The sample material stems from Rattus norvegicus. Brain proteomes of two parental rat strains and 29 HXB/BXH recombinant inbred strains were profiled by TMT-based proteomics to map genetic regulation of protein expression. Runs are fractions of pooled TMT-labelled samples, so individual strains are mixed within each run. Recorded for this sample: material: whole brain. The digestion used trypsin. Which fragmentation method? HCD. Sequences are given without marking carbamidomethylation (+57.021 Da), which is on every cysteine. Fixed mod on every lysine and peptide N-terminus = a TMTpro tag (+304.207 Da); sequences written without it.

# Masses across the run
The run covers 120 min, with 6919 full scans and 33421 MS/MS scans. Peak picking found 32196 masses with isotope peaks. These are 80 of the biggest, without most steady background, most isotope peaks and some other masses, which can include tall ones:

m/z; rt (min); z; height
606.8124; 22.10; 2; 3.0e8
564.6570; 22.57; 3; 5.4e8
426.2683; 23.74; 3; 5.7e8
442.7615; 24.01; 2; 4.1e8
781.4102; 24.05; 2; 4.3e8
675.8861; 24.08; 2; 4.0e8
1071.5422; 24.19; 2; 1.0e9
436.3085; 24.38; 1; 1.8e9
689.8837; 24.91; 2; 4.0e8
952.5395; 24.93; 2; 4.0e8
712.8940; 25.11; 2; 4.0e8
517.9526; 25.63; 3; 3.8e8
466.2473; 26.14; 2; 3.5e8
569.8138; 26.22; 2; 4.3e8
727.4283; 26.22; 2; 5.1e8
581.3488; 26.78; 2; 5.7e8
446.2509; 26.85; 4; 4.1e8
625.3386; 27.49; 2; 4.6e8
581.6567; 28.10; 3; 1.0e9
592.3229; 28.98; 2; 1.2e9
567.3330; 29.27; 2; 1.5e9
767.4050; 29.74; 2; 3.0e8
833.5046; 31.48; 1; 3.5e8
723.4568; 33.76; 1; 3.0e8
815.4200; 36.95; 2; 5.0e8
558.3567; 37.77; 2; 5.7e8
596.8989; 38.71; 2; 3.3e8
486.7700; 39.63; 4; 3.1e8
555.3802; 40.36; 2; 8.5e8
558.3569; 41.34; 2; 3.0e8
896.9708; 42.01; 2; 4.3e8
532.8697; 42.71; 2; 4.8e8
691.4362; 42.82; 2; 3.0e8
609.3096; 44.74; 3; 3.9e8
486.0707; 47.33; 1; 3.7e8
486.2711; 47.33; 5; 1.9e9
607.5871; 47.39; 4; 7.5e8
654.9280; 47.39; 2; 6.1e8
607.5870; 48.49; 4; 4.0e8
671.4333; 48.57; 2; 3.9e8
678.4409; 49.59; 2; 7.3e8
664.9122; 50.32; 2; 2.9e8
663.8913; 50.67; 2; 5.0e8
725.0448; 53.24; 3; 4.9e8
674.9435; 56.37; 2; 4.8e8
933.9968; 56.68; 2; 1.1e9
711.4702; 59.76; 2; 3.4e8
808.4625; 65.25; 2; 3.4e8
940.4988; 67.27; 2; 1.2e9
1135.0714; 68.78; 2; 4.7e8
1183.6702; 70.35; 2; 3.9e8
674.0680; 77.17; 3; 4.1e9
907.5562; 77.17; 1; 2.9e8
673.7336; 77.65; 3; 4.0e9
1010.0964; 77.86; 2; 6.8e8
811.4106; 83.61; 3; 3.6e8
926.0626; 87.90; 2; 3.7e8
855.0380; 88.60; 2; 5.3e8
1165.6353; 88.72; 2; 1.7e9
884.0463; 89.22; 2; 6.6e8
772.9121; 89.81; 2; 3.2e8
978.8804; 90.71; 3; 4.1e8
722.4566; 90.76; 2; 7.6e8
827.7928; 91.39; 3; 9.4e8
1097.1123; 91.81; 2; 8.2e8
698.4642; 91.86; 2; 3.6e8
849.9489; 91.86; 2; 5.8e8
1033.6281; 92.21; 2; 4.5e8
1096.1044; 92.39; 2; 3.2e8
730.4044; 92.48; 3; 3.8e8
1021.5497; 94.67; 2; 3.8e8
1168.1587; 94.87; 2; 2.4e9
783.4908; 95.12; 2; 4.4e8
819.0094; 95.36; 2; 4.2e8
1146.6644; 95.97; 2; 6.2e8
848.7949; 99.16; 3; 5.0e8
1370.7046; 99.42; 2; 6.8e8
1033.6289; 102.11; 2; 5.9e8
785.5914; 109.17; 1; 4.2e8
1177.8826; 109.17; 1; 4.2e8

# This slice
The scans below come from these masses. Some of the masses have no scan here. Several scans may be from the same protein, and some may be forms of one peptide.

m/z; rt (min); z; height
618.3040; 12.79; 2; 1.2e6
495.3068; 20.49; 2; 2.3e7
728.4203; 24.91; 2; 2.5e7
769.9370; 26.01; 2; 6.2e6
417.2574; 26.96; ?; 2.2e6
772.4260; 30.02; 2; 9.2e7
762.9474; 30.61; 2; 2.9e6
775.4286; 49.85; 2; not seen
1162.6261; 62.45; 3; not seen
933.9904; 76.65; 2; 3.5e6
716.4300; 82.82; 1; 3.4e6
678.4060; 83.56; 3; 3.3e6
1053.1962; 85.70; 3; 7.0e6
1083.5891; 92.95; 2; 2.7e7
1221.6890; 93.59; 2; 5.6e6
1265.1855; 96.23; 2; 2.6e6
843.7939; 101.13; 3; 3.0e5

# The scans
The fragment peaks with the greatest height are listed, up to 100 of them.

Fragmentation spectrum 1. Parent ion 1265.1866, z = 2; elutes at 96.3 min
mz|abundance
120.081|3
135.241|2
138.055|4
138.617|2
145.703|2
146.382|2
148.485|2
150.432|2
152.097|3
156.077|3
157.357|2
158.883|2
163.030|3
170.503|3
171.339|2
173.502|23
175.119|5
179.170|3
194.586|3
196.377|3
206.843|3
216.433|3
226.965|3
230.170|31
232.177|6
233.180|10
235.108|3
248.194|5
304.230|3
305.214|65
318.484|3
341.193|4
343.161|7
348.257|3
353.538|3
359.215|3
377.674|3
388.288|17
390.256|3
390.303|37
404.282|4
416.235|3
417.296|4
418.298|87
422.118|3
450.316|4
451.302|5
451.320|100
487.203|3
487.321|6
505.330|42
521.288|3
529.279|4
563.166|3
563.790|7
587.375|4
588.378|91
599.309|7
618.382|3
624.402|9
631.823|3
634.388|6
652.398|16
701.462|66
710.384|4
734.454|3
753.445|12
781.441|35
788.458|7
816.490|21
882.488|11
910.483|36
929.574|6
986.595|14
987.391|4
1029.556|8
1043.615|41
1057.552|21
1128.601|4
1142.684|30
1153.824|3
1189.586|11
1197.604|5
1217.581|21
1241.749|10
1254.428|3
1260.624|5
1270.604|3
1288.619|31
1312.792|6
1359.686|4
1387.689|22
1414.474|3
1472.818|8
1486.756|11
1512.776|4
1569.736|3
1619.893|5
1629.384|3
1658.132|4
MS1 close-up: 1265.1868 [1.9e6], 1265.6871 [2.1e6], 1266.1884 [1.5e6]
Fragment assignments: 451.320 = y1, 588.378 = y2, 701.462 = y3, 816.490 = y4, 929.574 = y5, 986.595 = y6, 1043.615 = y7, 1142.684 = y8, 1241.749 = y9, 1312.792 = y10, 1472.818 = y11, 1619.893 = y12, 418.298 = b1, 505.330 = b2, 652.398 = b3, 781.441 = b4, 910.483 = b5, 1057.552 = b6, 1217.581 = b7, 1288.619 = b8, 1387.689 = b9, 1486.756 = b10, 487.321 = b2-H2O, 634.388 = b3-H2O, 1270.604 = b8-H2O, 390.303 = a1, 624.402 = a3, 753.445 = a4, 882.488 = a5, 1029.556 = a6, 1189.586 = a7, 1260.624 = a8, 1359.686 = a9, 235.108 = internal SF, 343.161 = internal GGLD, 120.081 = imm F, 305.214 = tag ion
Sequence: ISFEEFCAVVGGLDIHK
Confidence: near certain, 99%
Alternative assignments: none
Protein: Calcineurin subunit B type 1 (Ppp3r1, P63100)

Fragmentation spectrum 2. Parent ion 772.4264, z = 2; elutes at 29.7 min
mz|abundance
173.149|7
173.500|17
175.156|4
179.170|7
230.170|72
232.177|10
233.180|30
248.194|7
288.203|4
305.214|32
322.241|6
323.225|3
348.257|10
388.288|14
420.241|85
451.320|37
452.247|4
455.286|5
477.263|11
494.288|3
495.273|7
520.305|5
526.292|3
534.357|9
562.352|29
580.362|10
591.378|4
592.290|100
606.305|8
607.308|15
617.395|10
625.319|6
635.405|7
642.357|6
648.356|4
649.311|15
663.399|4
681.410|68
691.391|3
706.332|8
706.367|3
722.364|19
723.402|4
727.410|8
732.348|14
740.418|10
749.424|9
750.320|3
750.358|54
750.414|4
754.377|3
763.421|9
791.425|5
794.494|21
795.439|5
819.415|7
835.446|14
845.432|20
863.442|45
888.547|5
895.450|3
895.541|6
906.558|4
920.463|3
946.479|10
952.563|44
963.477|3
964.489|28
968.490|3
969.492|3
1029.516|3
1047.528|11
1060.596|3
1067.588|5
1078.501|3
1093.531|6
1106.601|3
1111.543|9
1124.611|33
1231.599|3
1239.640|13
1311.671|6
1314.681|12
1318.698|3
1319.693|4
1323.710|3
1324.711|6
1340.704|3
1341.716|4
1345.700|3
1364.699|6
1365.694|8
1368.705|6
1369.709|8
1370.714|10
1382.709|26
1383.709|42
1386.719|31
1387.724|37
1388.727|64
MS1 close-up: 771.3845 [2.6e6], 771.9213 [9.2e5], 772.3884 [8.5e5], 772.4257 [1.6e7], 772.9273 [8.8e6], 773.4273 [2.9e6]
Fragment assignments: 451.320 = y1, 580.362 = y2, 1124.611 = y8, 420.241 = b1, 691.391 = b4, 835.446 = b6, 964.489 = b7, 1093.531 = b8, 562.352 = y2-H2O, 1106.601 = y8-H2O, 946.479 = b7-H2O, 663.399 = a4, 763.421 = precursor-H2O++, 305.214 = tag ion
Sequence: DASLSGEEK
Confidence: toss-up, 50%
Alternative assignments: none of these [toss-up, 50%]
Protein: Transmembrane and coiled-coil domains 3 (Predicted), isoform CRA_a (Tmco3, A6IWH9), if the peptide is right

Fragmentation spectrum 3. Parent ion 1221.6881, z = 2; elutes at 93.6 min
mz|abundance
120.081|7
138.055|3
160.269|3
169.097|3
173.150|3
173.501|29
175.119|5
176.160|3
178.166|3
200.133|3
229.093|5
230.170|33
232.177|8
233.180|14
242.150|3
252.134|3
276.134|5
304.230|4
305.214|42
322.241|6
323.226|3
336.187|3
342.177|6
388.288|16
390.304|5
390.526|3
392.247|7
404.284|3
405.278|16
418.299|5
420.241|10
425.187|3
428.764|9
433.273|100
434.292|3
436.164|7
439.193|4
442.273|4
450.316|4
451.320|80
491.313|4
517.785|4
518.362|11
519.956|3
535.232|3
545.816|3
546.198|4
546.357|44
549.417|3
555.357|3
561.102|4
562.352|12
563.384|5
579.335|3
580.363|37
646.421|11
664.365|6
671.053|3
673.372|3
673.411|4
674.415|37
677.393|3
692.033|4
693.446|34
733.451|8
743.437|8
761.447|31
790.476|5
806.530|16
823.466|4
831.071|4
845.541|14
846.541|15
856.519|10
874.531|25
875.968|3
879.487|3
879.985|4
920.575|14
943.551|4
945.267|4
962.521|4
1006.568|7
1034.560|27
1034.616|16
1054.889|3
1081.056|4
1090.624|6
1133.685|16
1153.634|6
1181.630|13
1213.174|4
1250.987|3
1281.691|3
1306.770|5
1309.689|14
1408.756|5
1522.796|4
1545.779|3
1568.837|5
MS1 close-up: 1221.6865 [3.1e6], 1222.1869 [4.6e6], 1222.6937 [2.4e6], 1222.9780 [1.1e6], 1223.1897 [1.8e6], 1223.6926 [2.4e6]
Fragment assignments: 451.320 = y1, 580.363 = y2, 693.446 = y3, 806.530 = y4, 920.575 = y5, 1034.616 = y6, 1133.685 = y7, 1568.837 = y10, 433.273 = b1, 546.357 = b2, 674.415 = b3, 761.447 = b4, 874.531 = b5, 1034.560 = b6, 1181.630 = b7, 1309.689 = b8, 1408.756 = b9, 1522.796 = b10, 434.292 = y1-NH3, 562.352 = y2-H2O, 743.437 = b4-H2O, 856.519 = b5-H2O, 405.278 = a1, 518.362 = a2, 646.421 = a3, 733.451 = a4, 846.541 = a5, 1006.568 = a6, 1153.634 = a7, 1281.691 = a8, 1213.174 = precursor-NH3++, 229.093 = internal NN, 242.150 = internal IQ, 276.134 = internal FQ, 342.177 = internal QVN, 436.164 = internal CFQ, 535.232 = internal CFQV, 120.081 = imm F, 305.214 = tag ion
Sequence: QIQSLCFQVNNLLEK
Confidence: near certain, 99%
Alternative assignments: none
Protein: COP9 signalosome complex subunit 4 (Cops4, Q68FS2)

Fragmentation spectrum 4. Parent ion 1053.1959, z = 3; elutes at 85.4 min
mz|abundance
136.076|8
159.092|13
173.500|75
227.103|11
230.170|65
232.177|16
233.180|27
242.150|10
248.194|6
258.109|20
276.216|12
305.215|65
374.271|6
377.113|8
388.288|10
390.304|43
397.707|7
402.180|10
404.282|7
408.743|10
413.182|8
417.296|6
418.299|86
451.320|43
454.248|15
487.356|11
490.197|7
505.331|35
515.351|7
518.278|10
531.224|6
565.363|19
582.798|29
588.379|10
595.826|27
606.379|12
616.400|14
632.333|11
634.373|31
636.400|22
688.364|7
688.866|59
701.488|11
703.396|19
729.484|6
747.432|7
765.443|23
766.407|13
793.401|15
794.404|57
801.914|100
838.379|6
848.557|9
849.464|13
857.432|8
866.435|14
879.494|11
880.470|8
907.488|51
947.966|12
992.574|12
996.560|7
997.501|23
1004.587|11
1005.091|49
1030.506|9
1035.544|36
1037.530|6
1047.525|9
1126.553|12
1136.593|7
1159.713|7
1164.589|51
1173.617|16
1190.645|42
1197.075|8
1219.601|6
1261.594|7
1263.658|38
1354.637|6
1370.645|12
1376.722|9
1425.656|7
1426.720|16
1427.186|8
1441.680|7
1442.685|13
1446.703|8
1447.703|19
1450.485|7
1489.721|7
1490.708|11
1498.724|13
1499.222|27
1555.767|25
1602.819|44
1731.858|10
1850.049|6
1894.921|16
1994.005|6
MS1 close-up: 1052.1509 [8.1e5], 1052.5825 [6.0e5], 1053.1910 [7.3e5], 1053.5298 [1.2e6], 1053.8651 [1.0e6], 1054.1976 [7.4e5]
Fragment assignments: 451.320 = y1, 565.363 = y2, 636.400 = y3, 765.443 = y4, 880.470 = y5, 1190.645 = y8, 595.826 = y8++, 1376.722 = y9, 688.866 = y9++, 1602.819 = y11, 801.914 = y11++, 1731.858 = y12, 866.435 = y12++, 1894.921 = y13, 947.966 = y13++, 1994.005 = y14, 997.501 = y14++, 1370.645 = y20++, 418.299 = b1, 505.331 = b2, 634.373 = b3, 794.404 = b4, 907.488 = b5, 1035.544 = b6, 1164.589 = b7, 1263.658 = b8, 1426.720 = b9, 1555.767 = b10, 1197.075 = b17++, 1261.594 = b18++, 747.432 = y4-H2O, 1173.617 = y8-NH3, 793.401 = y11-NH3++, 857.432 = y12-H2O++, 390.304 = a1, 606.379 = a3, 766.407 = a4, 879.494 = a5, 1136.593 = a7, 1047.525 = precursor-NH3+++, 227.103 = internal EP, 242.150 = internal LQ, 258.109 = internal QE, 377.113 = internal SEC, 402.180 = internal CLQ, 413.182 = internal PEW, 490.197 = internal SECL, 531.224 = internal ECLQ, 136.076 = imm Y, 159.092 = imm W, 305.215 = tag ion
Sequence: LSECLQEVYEPEWPGRDEANK
Confidence: near certain, 99%
Alternative assignments: none
Protein: Myc box-dependent-interacting protein 1 (Bin1, O08839)

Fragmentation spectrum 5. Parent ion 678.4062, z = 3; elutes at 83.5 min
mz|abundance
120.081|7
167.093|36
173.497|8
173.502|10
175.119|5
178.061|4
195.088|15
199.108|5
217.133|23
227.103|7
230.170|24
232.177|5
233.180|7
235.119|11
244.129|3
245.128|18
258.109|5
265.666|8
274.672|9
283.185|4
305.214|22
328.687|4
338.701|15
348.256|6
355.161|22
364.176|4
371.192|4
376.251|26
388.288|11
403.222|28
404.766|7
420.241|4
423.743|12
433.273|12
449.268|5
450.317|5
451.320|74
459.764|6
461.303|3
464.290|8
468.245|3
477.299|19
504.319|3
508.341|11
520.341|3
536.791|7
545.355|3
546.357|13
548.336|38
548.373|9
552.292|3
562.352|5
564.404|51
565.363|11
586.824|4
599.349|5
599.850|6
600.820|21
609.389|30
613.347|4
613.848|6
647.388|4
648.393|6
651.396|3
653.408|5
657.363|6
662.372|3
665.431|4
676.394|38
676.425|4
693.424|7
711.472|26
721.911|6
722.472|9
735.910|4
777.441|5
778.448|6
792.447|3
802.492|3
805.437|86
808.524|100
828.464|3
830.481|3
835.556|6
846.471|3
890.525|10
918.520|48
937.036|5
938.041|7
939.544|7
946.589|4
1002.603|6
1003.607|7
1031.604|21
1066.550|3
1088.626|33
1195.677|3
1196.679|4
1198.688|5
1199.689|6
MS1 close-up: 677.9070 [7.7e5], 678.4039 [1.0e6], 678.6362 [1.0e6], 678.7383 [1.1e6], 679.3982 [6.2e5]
Fragment assignments: 451.320 = y1, 564.404 = y2, 711.472 = y3, 808.524 = y4, 404.766 = y4++, 1002.603 = y6, 376.251 = b1, 477.299 = b2, 548.336 = b3, 676.394 = b4, 805.437 = b5, 918.520 = b6, 1031.604 = b7, 1088.626 = b8, 613.347 = b9++, 348.256 = a1, 520.341 = a3, 777.441 = a5, 890.525 = a6, 1003.607 = a7, 167.093 = internal GH-CO, 195.088 = internal GH, 217.133 = internal PF-CO, 235.119 = internal HP, 245.128 = internal PF, 258.109 = internal QE, 371.192 = internal QEL, 120.081 = imm F, 305.214 = tag ion
Sequence: ATAQELLGHPFLK
Confidence: near certain, 99%
Alternative assignments: none
Protein: Serine/threonine-protein kinase PAK 5 (Pak5, D4A280)

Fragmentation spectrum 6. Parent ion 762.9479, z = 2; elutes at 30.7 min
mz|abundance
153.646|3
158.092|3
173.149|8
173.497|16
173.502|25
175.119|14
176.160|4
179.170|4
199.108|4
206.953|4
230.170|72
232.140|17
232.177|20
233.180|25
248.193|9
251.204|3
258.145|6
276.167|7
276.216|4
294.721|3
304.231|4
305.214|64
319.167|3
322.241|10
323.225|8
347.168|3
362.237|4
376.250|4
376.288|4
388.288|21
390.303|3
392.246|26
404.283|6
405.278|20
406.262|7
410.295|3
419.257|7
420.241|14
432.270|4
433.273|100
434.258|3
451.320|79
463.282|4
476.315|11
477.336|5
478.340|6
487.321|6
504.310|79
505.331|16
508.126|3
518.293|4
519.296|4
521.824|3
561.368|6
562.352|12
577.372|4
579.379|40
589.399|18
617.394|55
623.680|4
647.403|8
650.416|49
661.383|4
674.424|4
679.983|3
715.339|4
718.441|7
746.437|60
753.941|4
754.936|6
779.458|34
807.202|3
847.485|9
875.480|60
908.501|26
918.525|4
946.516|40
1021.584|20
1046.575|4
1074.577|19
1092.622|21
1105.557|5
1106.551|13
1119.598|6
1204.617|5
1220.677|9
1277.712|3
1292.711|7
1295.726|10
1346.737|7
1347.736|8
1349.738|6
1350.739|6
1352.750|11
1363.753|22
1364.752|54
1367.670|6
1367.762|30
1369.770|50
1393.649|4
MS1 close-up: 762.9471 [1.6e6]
Fragment assignments: 451.320 = y1, 579.379 = y2, 650.416 = y3, 779.458 = y4, 908.501 = y5, 1021.584 = y6, 1092.622 = y7, 433.273 = b1, 504.310 = b2, 617.394 = b3, 746.437 = b4, 875.480 = b5, 946.516 = b6, 1074.577 = b7, 561.368 = y2-H2O, 562.352 = y2-NH3, 405.278 = a1, 476.315 = a2, 589.399 = a3, 718.441 = a4, 847.485 = a5, 918.525 = a6, 1046.575 = a7, 753.941 = precursor-H2O++, 305.214 = tag ion
Sequence: QALEEAQK
Confidence: near certain, 99%
Alternative assignments: none
Protein: Vacuolar protein sorting-associated protein 53 homolog (Vps53, A6HGU5)

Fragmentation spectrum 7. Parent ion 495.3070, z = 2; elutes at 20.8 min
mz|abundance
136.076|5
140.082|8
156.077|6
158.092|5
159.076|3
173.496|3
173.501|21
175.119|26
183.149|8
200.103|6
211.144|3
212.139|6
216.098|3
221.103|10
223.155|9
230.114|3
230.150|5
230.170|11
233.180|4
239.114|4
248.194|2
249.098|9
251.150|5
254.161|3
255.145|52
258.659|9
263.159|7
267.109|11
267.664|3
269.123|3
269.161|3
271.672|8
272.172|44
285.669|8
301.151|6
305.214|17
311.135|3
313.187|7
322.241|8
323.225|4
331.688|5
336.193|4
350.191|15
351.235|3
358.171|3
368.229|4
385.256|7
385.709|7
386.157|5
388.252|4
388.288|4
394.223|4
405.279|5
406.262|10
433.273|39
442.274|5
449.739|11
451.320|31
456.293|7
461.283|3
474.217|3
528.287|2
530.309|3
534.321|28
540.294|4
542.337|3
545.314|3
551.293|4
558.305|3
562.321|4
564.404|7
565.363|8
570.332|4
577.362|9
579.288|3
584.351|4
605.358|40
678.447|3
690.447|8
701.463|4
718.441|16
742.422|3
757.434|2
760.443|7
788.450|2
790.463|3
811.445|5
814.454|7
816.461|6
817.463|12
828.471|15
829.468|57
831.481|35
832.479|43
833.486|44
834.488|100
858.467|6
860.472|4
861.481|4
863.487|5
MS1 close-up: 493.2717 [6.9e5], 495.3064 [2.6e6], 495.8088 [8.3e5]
Fragment assignments: 175.119 = y1, 272.172 = y2, 385.256 = y3, 456.293 = y4, 584.351 = y6, 406.262 = b1, 534.321 = b3, 605.358 = b4, 718.441 = b5, 158.092 = y1-NH3, 254.161 = y2-H2O, 255.145 = y2-NH3, 368.229 = y3-NH3, 577.362 = a4, 690.447 = a5, 200.103 = internal AGA, 313.187 = internal AGAI, 305.214 = tag ion
Sequence: TAGAIPR
Confidence: toss-up, 55%
Alternative assignments: none of these [toss-up, 45%]

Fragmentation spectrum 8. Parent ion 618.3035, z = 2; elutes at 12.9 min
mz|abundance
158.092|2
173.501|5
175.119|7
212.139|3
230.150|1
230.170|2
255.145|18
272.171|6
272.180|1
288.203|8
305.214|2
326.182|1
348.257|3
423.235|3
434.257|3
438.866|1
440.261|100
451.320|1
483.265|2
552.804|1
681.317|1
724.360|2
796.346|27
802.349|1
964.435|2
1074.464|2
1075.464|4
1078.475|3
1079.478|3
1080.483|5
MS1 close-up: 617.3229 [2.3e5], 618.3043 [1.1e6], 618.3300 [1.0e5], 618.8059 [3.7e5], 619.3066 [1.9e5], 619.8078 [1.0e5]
Fragment assignments: 175.119 = y1, 272.171 = y2, 440.261 = y4, 802.349 = y7, 434.257 = b1, 681.317 = b3, 796.346 = b4, 964.435 = b6, 158.092 = y1-NH3, 255.145 = y2-NH3, 326.182 = y3-NH3, 423.235 = y4-NH3, 305.214 = tag ion
Sequence: ECSDPAPR
Confidence: near certain, 98%
Alternative assignments: none
Protein: Netrin receptor UNC5A (Unc5a, O08721)

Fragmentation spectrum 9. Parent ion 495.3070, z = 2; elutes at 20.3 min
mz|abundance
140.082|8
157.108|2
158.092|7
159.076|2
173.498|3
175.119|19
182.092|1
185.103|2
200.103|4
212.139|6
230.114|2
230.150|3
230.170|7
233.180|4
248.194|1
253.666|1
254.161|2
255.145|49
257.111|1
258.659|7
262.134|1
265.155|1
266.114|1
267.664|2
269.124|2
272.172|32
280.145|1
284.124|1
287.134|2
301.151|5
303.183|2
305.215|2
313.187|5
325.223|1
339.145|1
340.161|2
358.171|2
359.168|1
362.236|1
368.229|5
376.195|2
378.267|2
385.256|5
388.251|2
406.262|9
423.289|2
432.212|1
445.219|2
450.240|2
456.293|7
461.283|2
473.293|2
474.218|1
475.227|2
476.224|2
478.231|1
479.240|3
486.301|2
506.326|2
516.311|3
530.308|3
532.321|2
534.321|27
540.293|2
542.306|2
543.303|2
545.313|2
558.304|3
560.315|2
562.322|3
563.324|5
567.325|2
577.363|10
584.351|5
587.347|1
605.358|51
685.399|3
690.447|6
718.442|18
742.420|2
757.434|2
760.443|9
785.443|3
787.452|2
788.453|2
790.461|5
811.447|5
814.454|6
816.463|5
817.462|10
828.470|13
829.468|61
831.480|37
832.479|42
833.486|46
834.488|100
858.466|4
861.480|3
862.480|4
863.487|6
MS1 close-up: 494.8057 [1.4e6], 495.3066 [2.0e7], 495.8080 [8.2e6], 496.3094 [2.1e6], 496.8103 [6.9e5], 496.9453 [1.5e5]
Fragment assignments: 175.119 = y1, 272.172 = y2, 385.256 = y3, 456.293 = y4, 584.351 = y6, 406.262 = b1, 534.321 = b3, 605.358 = b4, 718.442 = b5, 157.108 = y1-H2O, 158.092 = y1-NH3, 254.161 = y2-H2O, 255.145 = y2-NH3, 368.229 = y3-NH3, 567.325 = y6-NH3, 516.311 = b3-H2O, 587.347 = b4-H2O, 378.267 = a1, 506.326 = a3, 577.363 = a4, 690.447 = a5, 486.301 = precursor-H2O++, 200.103 = internal AGA, 313.187 = internal AGAI, 305.215 = tag ion
Sequence: TAGAIPR
Confidence: likely, 65%
Alternative assignments: none of these [long shot, 35%]

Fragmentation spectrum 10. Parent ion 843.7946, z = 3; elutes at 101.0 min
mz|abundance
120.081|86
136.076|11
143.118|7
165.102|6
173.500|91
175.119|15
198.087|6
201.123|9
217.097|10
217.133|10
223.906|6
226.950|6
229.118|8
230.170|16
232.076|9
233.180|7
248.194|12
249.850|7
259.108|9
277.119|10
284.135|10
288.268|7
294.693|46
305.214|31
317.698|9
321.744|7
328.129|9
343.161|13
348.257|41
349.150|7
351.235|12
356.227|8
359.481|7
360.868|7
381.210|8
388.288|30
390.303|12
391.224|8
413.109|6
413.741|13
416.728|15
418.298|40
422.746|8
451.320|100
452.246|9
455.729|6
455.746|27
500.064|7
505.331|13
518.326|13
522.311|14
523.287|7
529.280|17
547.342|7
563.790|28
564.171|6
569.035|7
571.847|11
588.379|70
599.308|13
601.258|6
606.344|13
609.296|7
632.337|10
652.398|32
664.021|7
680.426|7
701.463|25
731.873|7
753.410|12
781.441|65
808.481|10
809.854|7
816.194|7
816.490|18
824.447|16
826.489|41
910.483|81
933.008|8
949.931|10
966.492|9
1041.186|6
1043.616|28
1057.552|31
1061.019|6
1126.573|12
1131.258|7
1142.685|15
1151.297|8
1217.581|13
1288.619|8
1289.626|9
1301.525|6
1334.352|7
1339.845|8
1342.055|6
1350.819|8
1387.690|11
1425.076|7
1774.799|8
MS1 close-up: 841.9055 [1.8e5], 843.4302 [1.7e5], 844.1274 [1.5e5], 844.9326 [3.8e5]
The same neutral mass as scan 1, at another charge, but 5 min later. The peaks in common include that scan's b8, b9, y1, y2, y3, y4, y7 and y8.
Fragment assignments: 451.320 = y1, 588.379 = y2, 294.693 = y2++, 701.463 = y3, 351.235 = y3++, 816.490 = y4, 1043.616 = y7, 522.311 = y7++, 1142.685 = y8, 571.847 = y8++, 418.298 = b1, 505.331 = b2, 652.398 = b3, 781.441 = b4, 910.483 = b5, 1057.552 = b6, 1217.581 = b7, 1288.619 = b8, 1387.690 = b9, 390.303 = a1, 201.123 = internal LD-CO, 229.118 = internal LD, 232.076 = internal CA, 259.108 = internal FE-H2O, 277.119 = internal FE, 343.161 = internal GGLD, 120.081 = imm F, 305.214 = tag ion, 1289.626 = b8 isotope
Sequence: ISFEEFCAVVGGLDIHK
Confidence: near certain, 99%
Alternative assignments: none
Protein: Calcineurin subunit B type 1 (Ppp3r1, P63100)

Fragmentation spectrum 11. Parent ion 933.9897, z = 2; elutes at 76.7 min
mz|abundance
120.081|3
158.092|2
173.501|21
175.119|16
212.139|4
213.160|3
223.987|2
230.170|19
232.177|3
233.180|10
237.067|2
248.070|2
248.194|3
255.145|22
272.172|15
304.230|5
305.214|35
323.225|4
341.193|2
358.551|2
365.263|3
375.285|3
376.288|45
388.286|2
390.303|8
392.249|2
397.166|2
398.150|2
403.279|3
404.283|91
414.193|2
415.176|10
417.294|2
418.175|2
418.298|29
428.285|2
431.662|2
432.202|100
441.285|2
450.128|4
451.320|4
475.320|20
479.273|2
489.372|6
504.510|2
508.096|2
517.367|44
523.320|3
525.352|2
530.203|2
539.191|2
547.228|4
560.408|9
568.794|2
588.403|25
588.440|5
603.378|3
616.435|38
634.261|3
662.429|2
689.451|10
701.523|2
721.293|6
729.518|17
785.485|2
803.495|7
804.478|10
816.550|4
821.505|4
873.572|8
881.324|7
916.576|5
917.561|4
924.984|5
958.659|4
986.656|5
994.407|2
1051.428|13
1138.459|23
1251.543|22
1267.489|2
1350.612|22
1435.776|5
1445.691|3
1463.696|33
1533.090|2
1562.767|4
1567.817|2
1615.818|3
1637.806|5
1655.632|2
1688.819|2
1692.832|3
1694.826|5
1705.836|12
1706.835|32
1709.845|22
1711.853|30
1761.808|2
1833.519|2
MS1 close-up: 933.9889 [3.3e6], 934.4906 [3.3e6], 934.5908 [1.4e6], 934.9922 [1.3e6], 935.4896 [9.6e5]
Fragment assignments: 175.119 = y1, 272.172 = y2, 432.202 = y3, 547.228 = y4, 634.261 = y5, 721.293 = y6, 881.324 = y7, 994.407 = y8, 1051.428 = y9, 1138.459 = y10, 1251.543 = y11, 1350.612 = y12, 1463.696 = y13, 404.283 = b1, 517.367 = b2, 616.435 = b3, 729.518 = b4, 816.550 = b5, 873.572 = b6, 986.656 = b7, 1435.776 = b11, 158.092 = y1-NH3, 255.145 = y2-NH3, 414.193 = y3-H2O, 415.176 = y3-NH3, 530.203 = y4-NH3, 1445.691 = y13-H2O, 376.288 = a1, 489.372 = a2, 588.440 = a3, 701.523 = a4, 958.659 = a7, 924.984 = precursor-H2O++, 213.160 = internal IV, 248.070 = internal CS, 418.175 = internal SGLC, 450.128 = internal CSSD, 305.214 = tag ion
Sequence: VIVLSGLCSSDCPR
Confidence: near certain, 99%
Alternative assignments: none
Protein: T-cell immunomodulatory protein (Itfg1, Q8R4E1)

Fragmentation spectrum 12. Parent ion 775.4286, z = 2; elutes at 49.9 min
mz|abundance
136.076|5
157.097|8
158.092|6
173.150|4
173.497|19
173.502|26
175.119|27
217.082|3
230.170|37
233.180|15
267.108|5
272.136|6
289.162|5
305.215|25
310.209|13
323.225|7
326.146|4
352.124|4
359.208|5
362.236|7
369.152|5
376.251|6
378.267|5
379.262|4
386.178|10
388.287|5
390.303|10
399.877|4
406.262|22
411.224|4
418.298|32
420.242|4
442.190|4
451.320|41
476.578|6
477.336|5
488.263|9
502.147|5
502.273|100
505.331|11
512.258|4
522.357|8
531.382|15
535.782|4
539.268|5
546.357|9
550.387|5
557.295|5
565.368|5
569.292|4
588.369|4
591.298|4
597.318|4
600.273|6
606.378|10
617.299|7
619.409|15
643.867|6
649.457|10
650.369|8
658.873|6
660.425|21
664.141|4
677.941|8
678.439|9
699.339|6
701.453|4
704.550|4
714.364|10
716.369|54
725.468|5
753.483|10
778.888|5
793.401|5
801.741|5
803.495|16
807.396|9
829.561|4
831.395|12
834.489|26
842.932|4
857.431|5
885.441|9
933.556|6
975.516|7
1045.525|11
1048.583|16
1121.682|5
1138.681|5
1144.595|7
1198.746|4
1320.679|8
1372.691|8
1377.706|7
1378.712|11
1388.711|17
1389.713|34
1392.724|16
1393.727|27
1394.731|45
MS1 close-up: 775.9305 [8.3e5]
Fragment assignments: 175.119 = y1, 289.162 = y2, 502.273 = y4, 617.299 = y5, 716.369 = y6, 831.395 = y7, 1045.525 = y9, 1144.595 = y10, 406.262 = b1, 505.331 = b2, 606.378 = b3, 834.489 = b5, 933.556 = b6, 1048.583 = b7, 158.092 = y1-NH3, 272.136 = y2-NH3, 386.178 = y3-NH3, 600.273 = y5-NH3, 699.339 = y6-NH3, 588.369 = b3-H2O, 701.453 = b4-H2O, 378.267 = a1, 477.336 = a2, 305.215 = tag ion
Sequence: TVTLDVDVNNR
Confidence: near certain, 99%
Alternative assignments: none
Protein: GATOR1 complex protein DEPDC5 (Depdc5, A0A8I5YBC5)

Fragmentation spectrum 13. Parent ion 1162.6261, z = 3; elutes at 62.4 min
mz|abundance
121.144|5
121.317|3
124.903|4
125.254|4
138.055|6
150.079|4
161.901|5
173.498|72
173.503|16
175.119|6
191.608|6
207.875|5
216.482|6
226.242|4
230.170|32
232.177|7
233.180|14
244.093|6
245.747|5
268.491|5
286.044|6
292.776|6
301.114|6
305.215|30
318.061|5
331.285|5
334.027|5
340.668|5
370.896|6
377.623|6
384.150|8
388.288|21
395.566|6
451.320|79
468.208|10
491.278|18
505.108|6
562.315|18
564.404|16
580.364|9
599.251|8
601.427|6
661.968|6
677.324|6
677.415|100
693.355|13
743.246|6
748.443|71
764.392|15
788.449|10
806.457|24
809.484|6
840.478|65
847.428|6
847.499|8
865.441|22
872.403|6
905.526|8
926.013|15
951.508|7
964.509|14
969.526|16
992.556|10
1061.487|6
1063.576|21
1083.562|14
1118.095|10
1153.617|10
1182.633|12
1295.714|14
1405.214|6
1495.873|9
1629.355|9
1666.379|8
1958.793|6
Fragment assignments: 451.320 = y1, 580.364 = y2, 677.415 = y3, 806.457 = y4, 905.526 = y5, 992.556 = y6, 491.278 = b2, 562.315 = b3, 693.355 = b4, 764.392 = b5, 865.441 = b6, 964.509 = b7, 1063.576 = b8, 1495.873 = b9, 748.443 = b9++, 926.013 = b12++, 969.526 = b13++, 1118.095 = b16++, 1153.617 = b17++, 1405.214 = b22++, 788.449 = y4-H2O, 847.428 = b6-H2O, 305.215 = tag ion
Sequence: GEAMATVVKPEESPAEATSSVEPEK
Confidence: near certain, 99%
Alternative assignments: none
Protein: SR-related and CTD-associated factor 4 (Scaf4, Q63627)

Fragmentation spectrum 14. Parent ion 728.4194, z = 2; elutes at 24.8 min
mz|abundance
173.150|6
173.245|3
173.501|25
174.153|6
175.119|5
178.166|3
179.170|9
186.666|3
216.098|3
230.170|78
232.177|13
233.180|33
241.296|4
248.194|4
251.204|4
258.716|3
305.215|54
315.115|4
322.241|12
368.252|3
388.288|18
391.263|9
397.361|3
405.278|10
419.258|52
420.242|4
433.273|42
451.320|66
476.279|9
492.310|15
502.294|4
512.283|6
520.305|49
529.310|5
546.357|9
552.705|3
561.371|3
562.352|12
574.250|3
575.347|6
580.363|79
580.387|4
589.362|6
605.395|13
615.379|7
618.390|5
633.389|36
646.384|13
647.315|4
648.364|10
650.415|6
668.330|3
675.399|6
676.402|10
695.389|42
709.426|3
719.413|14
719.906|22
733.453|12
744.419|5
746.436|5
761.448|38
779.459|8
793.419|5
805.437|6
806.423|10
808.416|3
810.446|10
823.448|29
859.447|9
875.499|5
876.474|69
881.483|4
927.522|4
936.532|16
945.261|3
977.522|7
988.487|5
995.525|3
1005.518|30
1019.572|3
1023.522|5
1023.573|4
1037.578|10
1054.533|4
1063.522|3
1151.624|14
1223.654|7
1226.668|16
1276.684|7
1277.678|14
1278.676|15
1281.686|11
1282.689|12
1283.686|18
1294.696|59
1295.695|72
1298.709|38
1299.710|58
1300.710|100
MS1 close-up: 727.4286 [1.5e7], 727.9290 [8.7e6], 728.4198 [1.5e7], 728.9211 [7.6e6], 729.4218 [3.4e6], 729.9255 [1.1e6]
Fragment assignments: 451.320 = y1, 580.363 = y2, 695.389 = y3, 823.448 = y4, 936.532 = y5, 1037.578 = y6, 419.258 = b1, 520.305 = b2, 633.389 = b3, 761.448 = b4, 876.474 = b5, 1005.518 = b6, 562.352 = y2-H2O, 805.437 = y4-H2O, 806.423 = y4-NH3, 1019.572 = y6-H2O, 502.294 = b2-H2O, 615.379 = b3-H2O, 744.419 = b4-NH3, 859.447 = b5-NH3, 988.487 = b6-NH3, 391.263 = a1, 492.310 = a2, 605.395 = a3, 733.453 = a4, 977.522 = a6, 719.413 = precursor-H2O++, 719.906 = precursor-NH3++, 305.215 = tag ion
Sequence: NTLQDEK
Confidence: near certain, 99%
Alternative assignments: none
Protein: Myosin heavy chain 11 (Myh11, A0A8I5ZNN9)

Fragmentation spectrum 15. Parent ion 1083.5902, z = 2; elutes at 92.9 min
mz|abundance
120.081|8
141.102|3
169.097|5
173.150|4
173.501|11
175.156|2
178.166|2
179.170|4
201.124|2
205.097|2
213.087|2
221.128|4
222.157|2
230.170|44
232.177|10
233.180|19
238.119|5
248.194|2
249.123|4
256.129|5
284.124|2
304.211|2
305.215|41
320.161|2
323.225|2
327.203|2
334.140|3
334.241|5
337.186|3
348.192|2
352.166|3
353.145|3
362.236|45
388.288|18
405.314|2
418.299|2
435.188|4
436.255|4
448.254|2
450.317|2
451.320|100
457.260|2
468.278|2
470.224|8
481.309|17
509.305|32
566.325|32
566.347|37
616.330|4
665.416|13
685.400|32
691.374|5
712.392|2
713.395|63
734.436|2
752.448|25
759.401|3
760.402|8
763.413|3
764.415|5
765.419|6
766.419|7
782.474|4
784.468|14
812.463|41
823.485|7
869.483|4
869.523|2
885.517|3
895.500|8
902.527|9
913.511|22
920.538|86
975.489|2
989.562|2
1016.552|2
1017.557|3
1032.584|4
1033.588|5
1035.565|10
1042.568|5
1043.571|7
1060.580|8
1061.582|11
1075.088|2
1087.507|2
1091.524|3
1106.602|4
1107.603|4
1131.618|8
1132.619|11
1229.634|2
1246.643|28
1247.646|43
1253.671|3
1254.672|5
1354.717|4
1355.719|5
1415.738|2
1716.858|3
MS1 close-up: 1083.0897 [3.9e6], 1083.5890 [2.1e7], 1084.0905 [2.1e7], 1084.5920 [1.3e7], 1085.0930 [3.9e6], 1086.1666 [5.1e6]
Fragment assignments: 451.320 = y1, 566.347 = y2, 665.416 = y3, 752.448 = y4, 823.485 = y5, 920.538 = y6, 1035.565 = y7, 1106.602 = y8, 1253.671 = y9, 1354.717 = y10, 362.236 = b1, 509.305 = b2, 566.325 = b3, 713.395 = b4, 812.463 = b5, 913.511 = b6, 1060.580 = b7, 1131.618 = b8, 1246.643 = b9, 734.436 = y4-H2O, 902.527 = y6-H2O, 1017.557 = y7-H2O, 895.500 = b6-H2O, 1042.568 = b7-H2O, 334.241 = a1, 481.309 = a2, 685.400 = a4, 784.468 = a5, 885.517 = a6, 1032.584 = a7, 141.102 = internal PA-CO, 169.097 = internal PA, 201.124 = internal VT, 205.097 = internal FG, 213.087 = internal DP, 221.128 = internal TF-CO, 238.119 = internal PAS-H2O, 249.123 = internal TF, 256.129 = internal PAS, 284.124 = internal ADP, 320.161 = internal TFA, 334.140 = internal FAD, 348.192 = internal FVT, 352.166 = internal FGF, 435.188 = internal TFAD, 470.224 = internal PASVD, 120.081 = imm F, 305.215 = tag ion, 1033.588 = a7 isotope, 1107.603 = y8 isotope, 1355.719 = y10 isotope
Sequence: GFGFVTFADPASVDK
Confidence: near certain, 99%
Alternative assignments: none
Protein: Musashi RNA-binding protein 2 (Msi2, A0A8I6GG20)

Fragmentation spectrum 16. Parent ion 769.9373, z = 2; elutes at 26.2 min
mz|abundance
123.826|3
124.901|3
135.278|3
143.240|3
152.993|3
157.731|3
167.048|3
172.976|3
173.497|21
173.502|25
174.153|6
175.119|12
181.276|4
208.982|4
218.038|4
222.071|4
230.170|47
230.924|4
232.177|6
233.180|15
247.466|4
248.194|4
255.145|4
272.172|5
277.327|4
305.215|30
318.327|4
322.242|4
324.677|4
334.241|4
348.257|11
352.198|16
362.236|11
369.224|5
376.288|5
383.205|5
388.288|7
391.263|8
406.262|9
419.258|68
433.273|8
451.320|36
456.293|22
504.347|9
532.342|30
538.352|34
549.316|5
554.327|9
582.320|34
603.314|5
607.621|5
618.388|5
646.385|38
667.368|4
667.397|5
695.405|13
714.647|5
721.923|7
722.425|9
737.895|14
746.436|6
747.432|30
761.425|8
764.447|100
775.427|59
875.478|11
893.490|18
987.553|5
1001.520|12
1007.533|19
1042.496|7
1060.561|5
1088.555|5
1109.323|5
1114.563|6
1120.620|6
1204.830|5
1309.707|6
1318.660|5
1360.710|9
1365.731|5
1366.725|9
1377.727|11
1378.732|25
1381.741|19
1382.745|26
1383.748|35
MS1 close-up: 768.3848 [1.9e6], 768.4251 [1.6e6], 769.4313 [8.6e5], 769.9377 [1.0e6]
Fragment assignments: 451.320 = y1, 538.352 = y2, 667.397 = y3, 764.447 = y4, 893.490 = y5, 1007.533 = y6, 1120.620 = y7, 419.258 = b1, 532.342 = b2, 646.385 = b3, 775.427 = b4, 1001.520 = b6, 1088.555 = b7, 746.436 = y4-H2O, 875.478 = y5-H2O, 391.263 = a1, 504.347 = a2, 618.388 = a3, 747.432 = a4, 1060.561 = a7, 761.425 = precursor-NH3++, 305.215 = tag ion
Sequence: NLNEPESK
Confidence: near certain, 99%
Alternative assignments: none
Protein: Serine/threonine-protein kinase MARK2 (Mark2, A0A8I5Y7M0)

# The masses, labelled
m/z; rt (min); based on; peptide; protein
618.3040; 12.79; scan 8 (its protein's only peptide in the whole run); ECSDPAPR; Unc5a (rests on one peptide)
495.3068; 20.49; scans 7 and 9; TAGAIPR (uncertain); -
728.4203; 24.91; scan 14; NTLQDEK; Myh11
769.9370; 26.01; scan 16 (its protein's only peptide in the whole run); NLNEPESK; Mark2 (rests on one peptide)
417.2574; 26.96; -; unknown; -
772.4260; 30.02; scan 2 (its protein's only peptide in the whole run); DASLSGEEK (only a guess); Tmco3, if the peptide is right (rests on one peptide)
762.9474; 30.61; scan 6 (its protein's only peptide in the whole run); QALEEAQK; Vps53 (rests on one peptide)
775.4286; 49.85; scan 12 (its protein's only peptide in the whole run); TVTLDVDVNNR; Depdc5 (rests on one peptide)
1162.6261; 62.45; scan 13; GEAMATVVKPEESPAEATSSVEPEK; Scaf4
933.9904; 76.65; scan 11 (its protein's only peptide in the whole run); VIVLSGLCSSDCPR; Itfg1 (rests on one peptide)
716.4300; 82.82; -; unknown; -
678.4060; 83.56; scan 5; ATAQELLGHPFLK; Pak5
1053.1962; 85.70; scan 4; LSECLQEVYEPEWPGRDEANK; Bin1
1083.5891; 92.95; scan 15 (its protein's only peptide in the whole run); GFGFVTFADPASVDK; Msi2 (rests on one peptide)
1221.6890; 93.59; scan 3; QIQSLCFQVNNLLEK; Cops4
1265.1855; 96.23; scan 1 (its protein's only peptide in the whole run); ISFEEFCAVVGGLDIHK; Ppp3r1 (rests on one peptide)
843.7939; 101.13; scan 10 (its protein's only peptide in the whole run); ISFEEFCAVVGGLDIHK; Ppp3r1 (rests on one peptide)